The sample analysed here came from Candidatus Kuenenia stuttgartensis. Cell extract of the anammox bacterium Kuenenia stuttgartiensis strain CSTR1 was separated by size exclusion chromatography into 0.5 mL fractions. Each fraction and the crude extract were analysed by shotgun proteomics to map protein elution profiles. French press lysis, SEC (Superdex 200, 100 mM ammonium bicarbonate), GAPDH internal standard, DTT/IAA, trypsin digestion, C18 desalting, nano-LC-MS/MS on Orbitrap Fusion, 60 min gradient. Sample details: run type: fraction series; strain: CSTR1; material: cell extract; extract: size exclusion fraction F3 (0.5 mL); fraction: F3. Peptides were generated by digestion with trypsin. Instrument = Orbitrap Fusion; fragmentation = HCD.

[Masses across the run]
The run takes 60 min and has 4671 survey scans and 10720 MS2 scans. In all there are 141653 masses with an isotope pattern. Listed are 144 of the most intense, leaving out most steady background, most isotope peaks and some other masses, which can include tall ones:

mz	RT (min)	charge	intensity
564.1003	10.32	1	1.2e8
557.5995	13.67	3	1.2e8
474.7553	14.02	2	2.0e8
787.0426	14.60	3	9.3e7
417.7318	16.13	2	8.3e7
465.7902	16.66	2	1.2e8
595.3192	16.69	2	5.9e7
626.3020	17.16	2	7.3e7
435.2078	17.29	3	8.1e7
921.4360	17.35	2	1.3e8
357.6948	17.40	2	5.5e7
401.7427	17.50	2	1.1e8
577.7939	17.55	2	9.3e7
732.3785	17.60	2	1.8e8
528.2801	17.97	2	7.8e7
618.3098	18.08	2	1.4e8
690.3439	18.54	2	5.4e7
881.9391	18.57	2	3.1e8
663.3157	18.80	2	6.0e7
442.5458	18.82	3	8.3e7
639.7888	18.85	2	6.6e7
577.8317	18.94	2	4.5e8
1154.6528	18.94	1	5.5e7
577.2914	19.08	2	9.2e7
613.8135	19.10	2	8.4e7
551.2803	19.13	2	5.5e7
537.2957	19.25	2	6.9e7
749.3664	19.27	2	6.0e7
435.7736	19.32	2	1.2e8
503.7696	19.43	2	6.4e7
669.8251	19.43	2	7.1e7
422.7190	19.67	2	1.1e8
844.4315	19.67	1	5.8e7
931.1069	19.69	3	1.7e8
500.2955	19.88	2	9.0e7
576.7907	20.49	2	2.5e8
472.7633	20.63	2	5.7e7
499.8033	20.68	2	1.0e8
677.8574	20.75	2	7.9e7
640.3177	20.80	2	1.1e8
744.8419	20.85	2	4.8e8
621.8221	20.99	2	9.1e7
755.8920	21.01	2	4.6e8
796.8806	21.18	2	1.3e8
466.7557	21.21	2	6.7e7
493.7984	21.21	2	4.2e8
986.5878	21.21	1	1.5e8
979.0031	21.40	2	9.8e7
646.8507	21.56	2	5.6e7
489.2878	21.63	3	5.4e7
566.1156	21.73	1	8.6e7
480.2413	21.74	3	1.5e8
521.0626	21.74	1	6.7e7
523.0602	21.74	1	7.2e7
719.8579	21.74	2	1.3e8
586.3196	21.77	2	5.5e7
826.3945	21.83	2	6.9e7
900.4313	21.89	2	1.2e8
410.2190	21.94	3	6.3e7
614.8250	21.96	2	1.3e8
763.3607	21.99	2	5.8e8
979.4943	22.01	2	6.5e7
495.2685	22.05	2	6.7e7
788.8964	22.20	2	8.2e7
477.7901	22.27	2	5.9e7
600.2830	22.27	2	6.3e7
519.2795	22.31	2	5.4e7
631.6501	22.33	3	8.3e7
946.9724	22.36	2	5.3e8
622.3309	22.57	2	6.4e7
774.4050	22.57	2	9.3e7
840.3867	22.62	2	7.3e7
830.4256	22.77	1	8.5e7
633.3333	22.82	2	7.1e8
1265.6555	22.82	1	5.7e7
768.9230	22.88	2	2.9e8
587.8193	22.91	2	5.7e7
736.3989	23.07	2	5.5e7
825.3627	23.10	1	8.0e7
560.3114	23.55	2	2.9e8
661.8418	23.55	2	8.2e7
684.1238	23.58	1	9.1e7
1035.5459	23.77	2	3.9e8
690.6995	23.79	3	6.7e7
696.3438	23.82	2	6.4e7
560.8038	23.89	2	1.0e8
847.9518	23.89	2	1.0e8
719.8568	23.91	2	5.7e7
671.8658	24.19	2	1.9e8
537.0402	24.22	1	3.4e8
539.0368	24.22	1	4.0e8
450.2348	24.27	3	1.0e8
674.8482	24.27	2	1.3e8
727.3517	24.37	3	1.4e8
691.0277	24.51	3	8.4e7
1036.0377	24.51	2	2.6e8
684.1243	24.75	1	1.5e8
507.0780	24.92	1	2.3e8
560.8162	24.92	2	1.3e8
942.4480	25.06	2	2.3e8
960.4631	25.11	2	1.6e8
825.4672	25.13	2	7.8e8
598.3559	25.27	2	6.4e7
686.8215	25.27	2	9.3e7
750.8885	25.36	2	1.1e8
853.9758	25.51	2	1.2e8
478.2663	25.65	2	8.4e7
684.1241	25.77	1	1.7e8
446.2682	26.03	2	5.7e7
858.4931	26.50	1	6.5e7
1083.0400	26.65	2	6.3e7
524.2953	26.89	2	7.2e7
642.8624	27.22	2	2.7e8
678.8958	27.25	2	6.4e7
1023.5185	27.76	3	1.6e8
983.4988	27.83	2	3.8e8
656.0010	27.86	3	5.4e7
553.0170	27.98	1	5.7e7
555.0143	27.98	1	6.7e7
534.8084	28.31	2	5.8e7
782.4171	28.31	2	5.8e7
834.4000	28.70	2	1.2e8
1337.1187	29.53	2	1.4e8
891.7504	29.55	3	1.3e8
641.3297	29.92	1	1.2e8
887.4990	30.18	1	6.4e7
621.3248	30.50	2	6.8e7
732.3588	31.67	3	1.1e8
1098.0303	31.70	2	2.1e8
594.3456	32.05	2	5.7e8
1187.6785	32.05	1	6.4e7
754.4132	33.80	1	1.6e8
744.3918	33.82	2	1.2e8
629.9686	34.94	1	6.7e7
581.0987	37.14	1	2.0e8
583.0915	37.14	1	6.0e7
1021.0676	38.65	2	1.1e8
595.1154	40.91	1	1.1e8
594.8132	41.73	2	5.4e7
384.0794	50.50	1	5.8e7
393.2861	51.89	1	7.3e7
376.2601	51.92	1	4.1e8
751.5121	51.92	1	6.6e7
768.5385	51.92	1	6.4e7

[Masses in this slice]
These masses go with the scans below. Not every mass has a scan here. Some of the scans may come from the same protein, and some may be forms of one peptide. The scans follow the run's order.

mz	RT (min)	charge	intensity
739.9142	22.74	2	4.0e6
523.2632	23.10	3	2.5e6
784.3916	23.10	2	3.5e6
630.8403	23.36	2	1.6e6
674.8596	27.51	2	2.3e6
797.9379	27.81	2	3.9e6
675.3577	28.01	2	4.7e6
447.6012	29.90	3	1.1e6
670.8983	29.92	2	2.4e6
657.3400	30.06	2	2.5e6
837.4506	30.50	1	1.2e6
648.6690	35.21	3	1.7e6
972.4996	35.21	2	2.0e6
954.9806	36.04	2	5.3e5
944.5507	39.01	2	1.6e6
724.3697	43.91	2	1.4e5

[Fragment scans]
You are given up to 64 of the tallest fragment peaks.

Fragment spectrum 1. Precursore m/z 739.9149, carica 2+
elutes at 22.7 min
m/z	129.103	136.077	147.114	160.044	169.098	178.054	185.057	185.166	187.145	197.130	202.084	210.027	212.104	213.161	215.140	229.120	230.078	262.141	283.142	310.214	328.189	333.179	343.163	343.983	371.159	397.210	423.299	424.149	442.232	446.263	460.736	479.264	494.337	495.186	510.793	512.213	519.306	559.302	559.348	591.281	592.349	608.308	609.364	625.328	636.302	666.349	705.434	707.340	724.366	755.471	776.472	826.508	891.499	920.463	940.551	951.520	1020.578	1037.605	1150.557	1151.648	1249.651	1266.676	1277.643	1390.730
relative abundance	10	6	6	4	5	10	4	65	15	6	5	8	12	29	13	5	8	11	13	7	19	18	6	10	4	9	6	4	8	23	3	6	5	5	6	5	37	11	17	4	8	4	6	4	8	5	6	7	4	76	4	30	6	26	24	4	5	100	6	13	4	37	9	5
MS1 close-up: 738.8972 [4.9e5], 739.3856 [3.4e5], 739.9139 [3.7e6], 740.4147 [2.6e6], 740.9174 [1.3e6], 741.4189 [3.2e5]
Peptide: VIDNPNAPVILADK
Certainty: 0.99
Peak labels:
| m/z | ion |
|---|---|
| 147.11 | y1 |
| 262.14 | y2 |
| 333.18 | y3 |
| 446.26 | y4 |
| 559.35 | y5 |
| 755.47 | y7 |
| 826.51 | y8 |
| 940.55 | y9 |
| 1037.61 | y10 |
| 519.31 | y10^2+ |
| 1151.65 | y11 |
| 1266.68 | y12 |
| 213.16 | b2 |
| 328.19 | b3 |
| 442.23 | b4 |
| 724.37 | b7 |
| 129.10 | y1-18 |
| 1020.58 | y10-17 |
| 510.79 | y10-17^2+ |
| 1249.65 | y12-17 |
| 625.33 | y12-17^2+ |
| 636.30 | b6-17 |
| 707.34 | b7-17 |
| 185.17 | a2 |
| 169.10 | int. AP |
| 197.13 | int. PV |
| 202.08 | int. DN-28 |
| 212.10 | int. NP |
| 229.12 | int. ID |
| 230.08 | int. DN |
| 283.14 | int. PNA |
| 310.21 | int. PVI |
| 343.16 | int. IDN |
| 423.30 | int. PVIL |
| 479.26 | int. PNAPV |
| 494.34 | int. PVILA |
| 592.35 | int. PNAPVI |
| 609.36 | int. PVILAD |

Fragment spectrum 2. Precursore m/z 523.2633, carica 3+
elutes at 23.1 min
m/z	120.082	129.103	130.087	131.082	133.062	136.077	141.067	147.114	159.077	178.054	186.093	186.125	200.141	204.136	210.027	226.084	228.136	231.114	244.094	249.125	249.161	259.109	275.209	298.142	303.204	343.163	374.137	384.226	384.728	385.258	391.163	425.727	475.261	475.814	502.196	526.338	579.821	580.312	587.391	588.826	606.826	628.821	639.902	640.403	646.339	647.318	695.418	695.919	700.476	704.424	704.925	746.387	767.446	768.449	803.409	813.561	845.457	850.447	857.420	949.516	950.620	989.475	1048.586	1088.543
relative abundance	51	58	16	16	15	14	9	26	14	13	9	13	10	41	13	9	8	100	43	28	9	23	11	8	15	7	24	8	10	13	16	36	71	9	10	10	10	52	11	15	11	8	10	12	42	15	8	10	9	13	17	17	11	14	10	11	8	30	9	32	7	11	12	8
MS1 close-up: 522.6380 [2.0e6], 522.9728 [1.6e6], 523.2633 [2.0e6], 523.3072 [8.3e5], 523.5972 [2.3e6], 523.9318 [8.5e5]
Peptide: EFDQVVFRDEVGK
Certainty: 0.99
Peak labels:
| m/z | ion |
|---|---|
| 147.11 | y1 |
| 204.14 | y2 |
| 303.20 | y3 |
| 850.45 | y7 |
| 425.73 | y7^2+ |
| 949.52 | y8 |
| 475.26 | y8^2+ |
| 1048.59 | y9 |
| 588.83 | y10^2+ |
| 646.34 | y11^2+ |
| 129.10 | y1-18 |
| 130.09 | y1-17 |
| 186.13 | y2-18 |
| 579.82 | y10-18^2+ |
| 580.31 | y10-17^2+ |
| 259.11 | b2-18 |
| 374.14 | b3-18 |
| 502.20 | b4-18 |
| 249.13 | a2 |
| 200.14 | int. QV-28 |
| 228.14 | int. QV |
| 244.09 | int. DQ |
| 343.16 | int. DQV |
| 391.16 | int. FDQ |
| 120.08 | Imm-F |
Probable second peptide in the scan: GTENLTHLINVVKK, charge 3, m/z 522.64; its peaks: b2 159.08, y2 275.21, y5 587.39, y6 700.48, y7 813.56, y8 950.62

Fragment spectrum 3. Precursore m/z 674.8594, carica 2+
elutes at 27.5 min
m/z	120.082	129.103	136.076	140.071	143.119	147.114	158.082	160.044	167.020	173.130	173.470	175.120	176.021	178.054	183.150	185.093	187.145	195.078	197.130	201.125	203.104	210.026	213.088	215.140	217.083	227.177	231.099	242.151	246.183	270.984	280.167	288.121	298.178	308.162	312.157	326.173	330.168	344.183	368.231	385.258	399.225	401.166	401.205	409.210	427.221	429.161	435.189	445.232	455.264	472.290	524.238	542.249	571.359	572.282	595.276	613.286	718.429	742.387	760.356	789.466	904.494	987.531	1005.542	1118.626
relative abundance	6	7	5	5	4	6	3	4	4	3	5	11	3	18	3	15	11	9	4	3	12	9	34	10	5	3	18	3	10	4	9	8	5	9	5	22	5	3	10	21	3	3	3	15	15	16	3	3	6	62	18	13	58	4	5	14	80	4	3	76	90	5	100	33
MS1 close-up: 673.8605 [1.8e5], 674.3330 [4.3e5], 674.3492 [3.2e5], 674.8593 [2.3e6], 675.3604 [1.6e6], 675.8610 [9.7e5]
Peptide: ETLTDAFVSPIR
Certainty: 0.99
Peak labels:
| m/z | ion |
|---|---|
| 175.12 | y1 |
| 385.26 | y3 |
| 472.29 | y4 |
| 571.36 | y5 |
| 718.43 | y6 |
| 789.47 | y7 |
| 904.49 | y8 |
| 1005.54 | y9 |
| 1118.63 | y10 |
| 231.10 | b2 |
| 344.18 | b3 |
| 445.23 | b4 |
| 368.23 | y3-17 |
| 455.26 | y4-17 |
| 987.53 | y9-18 |
| 213.09 | b2-18 |
| 326.17 | b3-18 |
| 427.22 | b4-18 |
| 542.25 | b5-18 |
| 613.29 | b6-18 |
| 760.36 | b7-18 |
| 203.10 | a2 |
| 185.09 | int. SP |
| 187.15 | int. TL-28 |
| 197.13 | int. TL-18 |
| 215.14 | int. TL |
| 217.08 | int. TD |
| 280.17 | int. SPI-18 |
| 288.12 | int. TDA |
| 298.18 | int. SPI |
| 312.16 | int. LTD-18 |
| 330.17 | int. LTD |
| 401.21 | int. LTDA |
| 435.19 | int. TDAF |
| 120.08 | Imm-F |

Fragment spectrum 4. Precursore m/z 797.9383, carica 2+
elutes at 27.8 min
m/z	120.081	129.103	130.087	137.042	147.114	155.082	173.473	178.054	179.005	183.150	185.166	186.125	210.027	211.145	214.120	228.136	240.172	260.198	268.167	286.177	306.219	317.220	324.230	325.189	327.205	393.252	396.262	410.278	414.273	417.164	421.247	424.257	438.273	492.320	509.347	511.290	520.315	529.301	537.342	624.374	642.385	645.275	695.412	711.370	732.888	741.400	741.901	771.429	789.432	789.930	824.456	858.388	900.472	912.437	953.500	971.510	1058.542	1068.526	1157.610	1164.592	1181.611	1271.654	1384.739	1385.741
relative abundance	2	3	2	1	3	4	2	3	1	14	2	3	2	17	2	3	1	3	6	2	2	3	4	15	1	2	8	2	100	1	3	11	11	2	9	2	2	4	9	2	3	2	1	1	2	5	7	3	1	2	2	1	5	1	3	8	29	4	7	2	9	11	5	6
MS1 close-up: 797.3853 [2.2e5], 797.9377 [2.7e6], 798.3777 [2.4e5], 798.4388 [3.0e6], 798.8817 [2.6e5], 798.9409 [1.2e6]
Peptide: LPLNVSAEELDPGLK
Certainty: 0.99
Peak labels:
| m/z | ion |
|---|---|
| 147.11 | y1 |
| 260.20 | y2 |
| 317.22 | y3 |
| 414.27 | y4 |
| 529.30 | y5 |
| 642.39 | y6 |
| 771.43 | y7 |
| 900.47 | y8 |
| 971.51 | y9 |
| 1058.54 | y10 |
| 1157.61 | y11 |
| 1271.65 | y12 |
| 1384.74 | y13 |
| 741.40 | y14^2+ |
| 211.15 | b2 |
| 324.23 | b3 |
| 438.27 | b4 |
| 537.34 | b5 |
| 624.37 | b6 |
| 695.41 | b7 |
| 824.46 | b8 |
| 953.50 | b9 |
| 1181.61 | b11 |
| 129.10 | y1-18 |
| 130.09 | y1-17 |
| 396.26 | y4-18 |
| 511.29 | y5-18 |
| 732.89 | y14-17^2+ |
| 306.22 | b3-18 |
| 421.25 | b4-17 |
| 520.32 | b5-17 |
| 1164.59 | b11-17 |
| 183.15 | a2 |
| 410.28 | a4 |
| 509.35 | a5 |
| 789.43 | parent-17^2+ |
| 155.08 | int. PG |
| 186.13 | int. NV-28 |
| 214.12 | int. NV |
| 228.14 | int. LN |
| 268.17 | int. PGL |
| 325.19 | int. PLN |
| 327.21 | int. LNV |
| 417.16 | int. SAEE |
| 424.26 | int. PLNV |
| 741.90 | y14^2+ iso1 |
| 789.93 | parent-17^2+ iso1 |
| 1385.74 | y13 iso1 |

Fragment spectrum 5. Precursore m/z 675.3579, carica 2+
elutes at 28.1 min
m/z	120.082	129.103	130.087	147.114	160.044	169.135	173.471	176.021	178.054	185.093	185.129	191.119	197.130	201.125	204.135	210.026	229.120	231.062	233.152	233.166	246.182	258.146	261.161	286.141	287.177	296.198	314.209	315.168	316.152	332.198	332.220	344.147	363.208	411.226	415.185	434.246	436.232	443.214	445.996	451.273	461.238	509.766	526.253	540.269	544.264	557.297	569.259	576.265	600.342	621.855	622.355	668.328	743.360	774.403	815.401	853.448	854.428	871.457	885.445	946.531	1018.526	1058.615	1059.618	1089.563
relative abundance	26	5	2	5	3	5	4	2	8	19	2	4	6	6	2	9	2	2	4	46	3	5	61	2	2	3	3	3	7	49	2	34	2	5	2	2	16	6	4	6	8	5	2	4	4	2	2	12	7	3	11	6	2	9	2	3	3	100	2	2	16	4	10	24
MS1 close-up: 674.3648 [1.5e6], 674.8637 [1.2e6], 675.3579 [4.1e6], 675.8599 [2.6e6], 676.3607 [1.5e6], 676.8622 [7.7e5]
Peptide: FLAFPVVDEQGK
Certainty: 0.99
Peak labels:
| m/z | ion |
|---|---|
| 147.11 | y1 |
| 204.14 | y2 |
| 461.24 | y4 |
| 576.27 | y5 |
| 774.40 | y7 |
| 871.46 | y8 |
| 436.23 | y8^2+ |
| 509.77 | y9^2+ |
| 1089.56 | y10 |
| 261.16 | b2 |
| 332.20 | b3 |
| 1018.53 | b9 |
| 129.10 | y1-18 |
| 130.09 | y1-17 |
| 315.17 | y3-17 |
| 853.45 | y8-18 |
| 854.43 | y8-17 |
| 233.17 | a2 |
| 169.14 | int. PV-28 |
| 185.13 | int. LA |
| 197.13 | int. PV |
| 296.20 | int. PVV |
| 344.15 | int. VDE |
| 411.23 | int. PVVD |
| 443.21 | int. VVDE |
| 540.27 | int. PVVDE |
| 668.33 | int. PVVDEQ |
| 120.08 | Imm-F |

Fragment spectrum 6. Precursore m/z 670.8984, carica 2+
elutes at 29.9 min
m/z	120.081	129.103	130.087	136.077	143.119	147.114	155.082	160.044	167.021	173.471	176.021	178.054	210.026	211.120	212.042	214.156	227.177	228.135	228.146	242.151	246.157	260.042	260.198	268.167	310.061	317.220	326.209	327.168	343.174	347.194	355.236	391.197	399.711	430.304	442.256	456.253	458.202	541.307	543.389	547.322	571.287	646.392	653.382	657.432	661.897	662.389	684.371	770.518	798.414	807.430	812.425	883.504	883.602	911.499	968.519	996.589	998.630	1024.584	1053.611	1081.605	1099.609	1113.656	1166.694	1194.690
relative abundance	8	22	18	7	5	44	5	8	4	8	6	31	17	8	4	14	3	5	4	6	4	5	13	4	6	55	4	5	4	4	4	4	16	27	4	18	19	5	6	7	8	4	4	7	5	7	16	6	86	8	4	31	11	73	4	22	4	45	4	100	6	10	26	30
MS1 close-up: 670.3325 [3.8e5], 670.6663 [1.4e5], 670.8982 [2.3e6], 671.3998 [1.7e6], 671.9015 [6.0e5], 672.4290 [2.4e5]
Peptide: ARDDLLNIIGIK
Certainty: 0.99
Peak labels:
| m/z | ion |
|---|---|
| 147.11 | y1 |
| 260.20 | y2 |
| 317.22 | y3 |
| 430.30 | y4 |
| 543.39 | y5 |
| 657.43 | y6 |
| 770.52 | y7 |
| 883.60 | y8 |
| 998.63 | y9 |
| 1113.66 | y10 |
| 228.15 | b2 |
| 343.17 | b3 |
| 458.20 | b4 |
| 571.29 | b5 |
| 684.37 | b6 |
| 798.41 | b7 |
| 399.71 | b7^2+ |
| 911.50 | b8 |
| 456.25 | b8^2+ |
| 1024.58 | b9 |
| 1081.61 | b10 |
| 541.31 | b10^2+ |
| 1194.69 | b11 |
| 129.10 | y1-18 |
| 130.09 | y1-17 |
| 211.12 | b2-17 |
| 391.20 | b7-17^2+ |
| 883.50 | a8 |
| 996.59 | a9 |
| 1053.61 | a10 |
| 1166.69 | a11 |
| 661.90 | parent-18^2+ |
| 662.39 | parent-17^2+ |
| 227.18 | int. LL |
| 228.14 | int. LN |

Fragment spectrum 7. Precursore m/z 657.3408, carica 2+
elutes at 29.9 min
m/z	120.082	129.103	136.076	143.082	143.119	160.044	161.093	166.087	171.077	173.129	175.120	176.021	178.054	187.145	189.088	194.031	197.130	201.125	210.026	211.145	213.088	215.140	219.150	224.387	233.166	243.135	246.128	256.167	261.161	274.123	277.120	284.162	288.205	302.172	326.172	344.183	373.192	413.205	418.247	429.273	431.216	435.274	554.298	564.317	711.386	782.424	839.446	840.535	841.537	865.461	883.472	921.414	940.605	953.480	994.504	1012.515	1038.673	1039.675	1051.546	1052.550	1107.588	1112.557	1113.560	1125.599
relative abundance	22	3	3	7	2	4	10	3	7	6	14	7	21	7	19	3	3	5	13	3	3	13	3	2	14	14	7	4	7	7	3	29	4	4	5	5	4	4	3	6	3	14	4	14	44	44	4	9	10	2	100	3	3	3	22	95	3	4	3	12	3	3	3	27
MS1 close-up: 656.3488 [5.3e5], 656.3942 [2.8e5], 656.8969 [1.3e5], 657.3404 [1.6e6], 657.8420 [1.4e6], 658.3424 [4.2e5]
Peptide: STIETAFEFIR
Certainty: 0.99
Peak labels:
| m/z | ion |
|---|---|
| 175.12 | y1 |
| 288.21 | y2 |
| 435.27 | y3 |
| 564.32 | y4 |
| 711.39 | y5 |
| 782.42 | y6 |
| 883.47 | y7 |
| 1012.52 | y8 |
| 1125.60 | y9 |
| 189.09 | b2 |
| 302.17 | b3 |
| 431.22 | b4 |
| 418.25 | y3-17 |
| 865.46 | y7-18 |
| 994.50 | y8-18 |
| 1107.59 | y9-18 |
| 554.30 | y9-18^2+ |
| 171.08 | b2-18 |
| 284.16 | b3-18 |
| 413.21 | b4-18 |
| 161.09 | a2 |
| 187.15 | int. TI-28 |
| 197.13 | int. TI-18 |
| 215.14 | int. TI |
| 233.17 | int. FI-28 |
| 243.14 | int. IE |
| 261.16 | int. FI |
| 277.12 | int. FE |
| 326.17 | int. TIE-18 |
| 344.18 | int. TIE |
| 120.08 | Imm-F |

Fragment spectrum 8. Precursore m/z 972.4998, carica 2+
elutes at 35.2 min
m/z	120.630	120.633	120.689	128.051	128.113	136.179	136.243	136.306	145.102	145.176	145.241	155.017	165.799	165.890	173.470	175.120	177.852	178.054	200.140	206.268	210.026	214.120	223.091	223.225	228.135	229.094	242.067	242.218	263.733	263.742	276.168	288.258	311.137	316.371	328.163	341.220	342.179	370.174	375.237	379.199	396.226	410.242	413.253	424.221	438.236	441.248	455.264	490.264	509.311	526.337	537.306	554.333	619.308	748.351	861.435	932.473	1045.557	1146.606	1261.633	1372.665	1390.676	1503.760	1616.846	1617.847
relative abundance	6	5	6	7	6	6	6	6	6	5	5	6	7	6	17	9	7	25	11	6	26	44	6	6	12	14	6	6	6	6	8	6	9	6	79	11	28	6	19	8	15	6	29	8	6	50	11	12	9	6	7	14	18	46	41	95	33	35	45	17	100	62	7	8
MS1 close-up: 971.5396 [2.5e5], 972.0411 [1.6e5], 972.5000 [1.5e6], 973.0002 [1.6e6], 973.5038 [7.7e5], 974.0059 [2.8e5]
Peptide: VNNLIEDTIAIEEDVTR
Certainty: 0.99
Peak labels:
| m/z | ion |
|---|---|
| 175.12 | y1 |
| 276.17 | y2 |
| 375.24 | y3 |
| 490.26 | y4 |
| 619.31 | y5 |
| 748.35 | y6 |
| 861.44 | y7 |
| 932.47 | y8 |
| 1045.56 | y9 |
| 1146.61 | y10 |
| 1261.63 | y11 |
| 1390.68 | y12 |
| 1503.76 | y13 |
| 1616.85 | y14 |
| 214.12 | b2 |
| 328.16 | b3 |
| 441.25 | b4 |
| 554.33 | b5 |
| 1372.67 | y12-18 |
| 311.14 | b3-17 |
| 424.22 | b4-17 |
| 537.31 | b5-17 |
| 413.25 | a4 |
| 526.34 | a5 |
| 200.14 | int. NL-28 |
| 228.14 | int. NL |
| 229.09 | int. NN |
| 341.22 | int. NLI |
| 342.18 | int. NNL |
| 455.26 | int. NNLI |
| 1617.85 | y14 iso1 |

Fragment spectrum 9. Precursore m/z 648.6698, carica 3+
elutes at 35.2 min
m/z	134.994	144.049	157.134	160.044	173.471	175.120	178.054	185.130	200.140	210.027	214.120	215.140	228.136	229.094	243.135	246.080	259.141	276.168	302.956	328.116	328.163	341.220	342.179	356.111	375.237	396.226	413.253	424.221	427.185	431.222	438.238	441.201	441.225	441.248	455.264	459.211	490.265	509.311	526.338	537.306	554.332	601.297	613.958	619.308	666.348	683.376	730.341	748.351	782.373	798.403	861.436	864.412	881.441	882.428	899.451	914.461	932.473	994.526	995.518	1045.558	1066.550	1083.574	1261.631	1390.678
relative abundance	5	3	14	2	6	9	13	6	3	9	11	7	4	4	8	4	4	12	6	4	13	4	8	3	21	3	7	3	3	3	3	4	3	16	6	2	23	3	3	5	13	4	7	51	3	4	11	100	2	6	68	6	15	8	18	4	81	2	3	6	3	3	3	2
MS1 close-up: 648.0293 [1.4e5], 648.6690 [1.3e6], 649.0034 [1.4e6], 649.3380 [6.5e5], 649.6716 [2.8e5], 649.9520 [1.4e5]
The same neutral mass as scan 8, at another charge and at about the same time. Shared peaks include scan 8's y4, y5, y6, y7, y8, y9, y11 and y12.
Peptide: VNNLIEDTIAIEEDVTR
Certainty: 0.99
Peak labels:
| m/z | ion |
|---|---|
| 175.12 | y1 |
| 276.17 | y2 |
| 375.24 | y3 |
| 490.27 | y4 |
| 619.31 | y5 |
| 748.35 | y6 |
| 861.44 | y7 |
| 431.22 | y7^2+ |
| 932.47 | y8 |
| 1045.56 | y9 |
| 1261.63 | y11 |
| 1390.68 | y12 |
| 214.12 | b2 |
| 328.16 | b3 |
| 441.25 | b4 |
| 554.33 | b5 |
| 683.38 | b6 |
| 798.40 | b7 |
| 899.45 | b8 |
| 1083.57 | b10 |
| 259.14 | y2-17 |
| 601.30 | y5-18 |
| 730.34 | y6-18 |
| 914.46 | y8-18 |
| 424.22 | b4-17 |
| 537.31 | b5-17 |
| 666.35 | b6-17 |
| 881.44 | b8-18 |
| 882.43 | b8-17 |
| 994.53 | b9-18 |
| 995.52 | b9-17 |
| 1066.55 | b10-17 |
| 413.25 | a4 |
| 526.34 | a5 |
| 157.13 | int. IA-28 |
| 185.13 | int. IA |
| 200.14 | int. NL-28 |
| 215.14 | int. TI |
| 228.14 | int. NL |
| 229.09 | int. NN |
| 243.14 | int. IE |
| 341.22 | int. NLI |
| 342.18 | int. NNL |
| 455.26 | int. NNLI |
| 459.21 | int. IEDT |

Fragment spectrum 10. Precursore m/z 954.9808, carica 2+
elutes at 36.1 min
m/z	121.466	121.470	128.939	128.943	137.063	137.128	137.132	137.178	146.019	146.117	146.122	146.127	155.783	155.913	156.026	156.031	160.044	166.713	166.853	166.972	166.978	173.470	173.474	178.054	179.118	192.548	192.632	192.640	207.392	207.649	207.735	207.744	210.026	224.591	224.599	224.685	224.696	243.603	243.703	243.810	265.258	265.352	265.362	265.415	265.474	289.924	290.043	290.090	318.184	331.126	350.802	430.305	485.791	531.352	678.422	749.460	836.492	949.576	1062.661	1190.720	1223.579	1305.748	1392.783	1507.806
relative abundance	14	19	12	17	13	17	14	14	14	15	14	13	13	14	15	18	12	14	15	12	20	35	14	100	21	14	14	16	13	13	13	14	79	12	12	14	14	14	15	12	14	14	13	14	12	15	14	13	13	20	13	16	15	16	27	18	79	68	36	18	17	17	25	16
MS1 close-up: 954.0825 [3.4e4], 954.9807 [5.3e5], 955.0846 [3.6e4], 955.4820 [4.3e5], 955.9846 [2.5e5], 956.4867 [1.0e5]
Peptide: ADSQDSDQLLSAFTGLLK
Certainty: 0.99
Peak labels:
| m/z | ion |
|---|---|
| 430.31 | y4 |
| 531.35 | y5 |
| 678.42 | y6 |
| 749.46 | y7 |
| 836.49 | y8 |
| 949.58 | y9 |
| 1062.66 | y10 |
| 1190.72 | y11 |
| 1305.75 | y12 |
| 1392.78 | y13 |
| 1507.81 | y14 |
| 331.13 | int. DSQ |

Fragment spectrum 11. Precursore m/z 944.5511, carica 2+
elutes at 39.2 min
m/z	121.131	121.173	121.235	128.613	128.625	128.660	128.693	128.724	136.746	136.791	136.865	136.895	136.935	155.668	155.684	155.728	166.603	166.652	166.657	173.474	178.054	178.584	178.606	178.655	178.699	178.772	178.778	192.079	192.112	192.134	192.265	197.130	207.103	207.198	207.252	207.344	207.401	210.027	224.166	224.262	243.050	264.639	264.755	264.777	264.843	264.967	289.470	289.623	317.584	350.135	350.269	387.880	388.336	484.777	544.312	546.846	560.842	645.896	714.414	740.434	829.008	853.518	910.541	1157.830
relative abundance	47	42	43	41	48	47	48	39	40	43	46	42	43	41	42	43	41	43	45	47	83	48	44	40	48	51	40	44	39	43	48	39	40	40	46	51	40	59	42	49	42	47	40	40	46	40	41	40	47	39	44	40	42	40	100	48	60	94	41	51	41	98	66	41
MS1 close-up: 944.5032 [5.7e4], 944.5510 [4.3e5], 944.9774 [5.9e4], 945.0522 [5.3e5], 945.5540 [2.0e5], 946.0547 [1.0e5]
Peptide: no reliable match

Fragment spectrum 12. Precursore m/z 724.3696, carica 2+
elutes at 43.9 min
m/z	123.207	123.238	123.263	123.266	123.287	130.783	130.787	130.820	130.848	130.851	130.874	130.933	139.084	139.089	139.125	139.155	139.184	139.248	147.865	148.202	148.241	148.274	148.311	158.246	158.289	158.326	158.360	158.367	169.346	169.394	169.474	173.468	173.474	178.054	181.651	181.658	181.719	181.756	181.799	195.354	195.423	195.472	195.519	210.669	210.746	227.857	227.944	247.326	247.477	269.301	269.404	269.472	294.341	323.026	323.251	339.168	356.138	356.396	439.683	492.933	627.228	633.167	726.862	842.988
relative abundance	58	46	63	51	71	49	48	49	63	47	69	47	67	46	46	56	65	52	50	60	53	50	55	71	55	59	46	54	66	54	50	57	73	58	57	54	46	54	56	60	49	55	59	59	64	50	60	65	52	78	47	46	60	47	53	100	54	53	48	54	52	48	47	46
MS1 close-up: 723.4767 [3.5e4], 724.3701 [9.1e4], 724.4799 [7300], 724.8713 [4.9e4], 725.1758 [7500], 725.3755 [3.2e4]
Peptide: no peptide assigned

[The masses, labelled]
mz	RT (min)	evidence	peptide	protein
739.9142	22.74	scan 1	VIDNPNAPVILADK	Putative membrane protein (Q1Q4D7)
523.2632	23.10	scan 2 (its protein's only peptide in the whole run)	EFDQVVFRDEVGK	ppiC (rests on one peptide)
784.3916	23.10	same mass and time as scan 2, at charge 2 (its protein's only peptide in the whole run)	EFDQVVFRDEVGK	ppiC (rests on one peptide)
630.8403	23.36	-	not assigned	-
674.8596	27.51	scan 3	ETLTDAFVSPIR	wzt
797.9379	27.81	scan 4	LPLNVSAEELDPGLK	Putative membrane protein (Q1Q4D7)
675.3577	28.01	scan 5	FLAFPVVDEQGK	mgtE
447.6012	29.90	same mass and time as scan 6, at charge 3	ARDDLLNIIGIK	mgtE
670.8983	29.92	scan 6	ARDDLLNIIGIK	mgtE
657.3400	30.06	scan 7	STIETAFEFIR	mgtE
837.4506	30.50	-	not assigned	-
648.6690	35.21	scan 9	VNNLIEDTIAIEEDVTR	mgtE
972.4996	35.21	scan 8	VNNLIEDTIAIEEDVTR	mgtE
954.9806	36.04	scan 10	ADSQDSDQLLSAFTGLLK	Cytochrome c (Q1Q4Z1)
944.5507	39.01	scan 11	not assigned	-
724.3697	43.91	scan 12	not assigned	-

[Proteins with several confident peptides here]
- Scans 1 and 4: 2 peptides of Putative membrane protein (KsCSTR_33600, Q1Q4D7, Kuenenia stuttgartiensis). These scans cover residues 448-461 and 513-527 of its 664 residues.
- Scans 5, 6, 7, 8 and 9: 4 peptides of Putative Mg2+ transporter MgtE (mgtE, Q1Q4J8, Kuenenia stuttgartiensis). These scans cover residues 32-42, 109-120 and 127-155 of its 332 residues.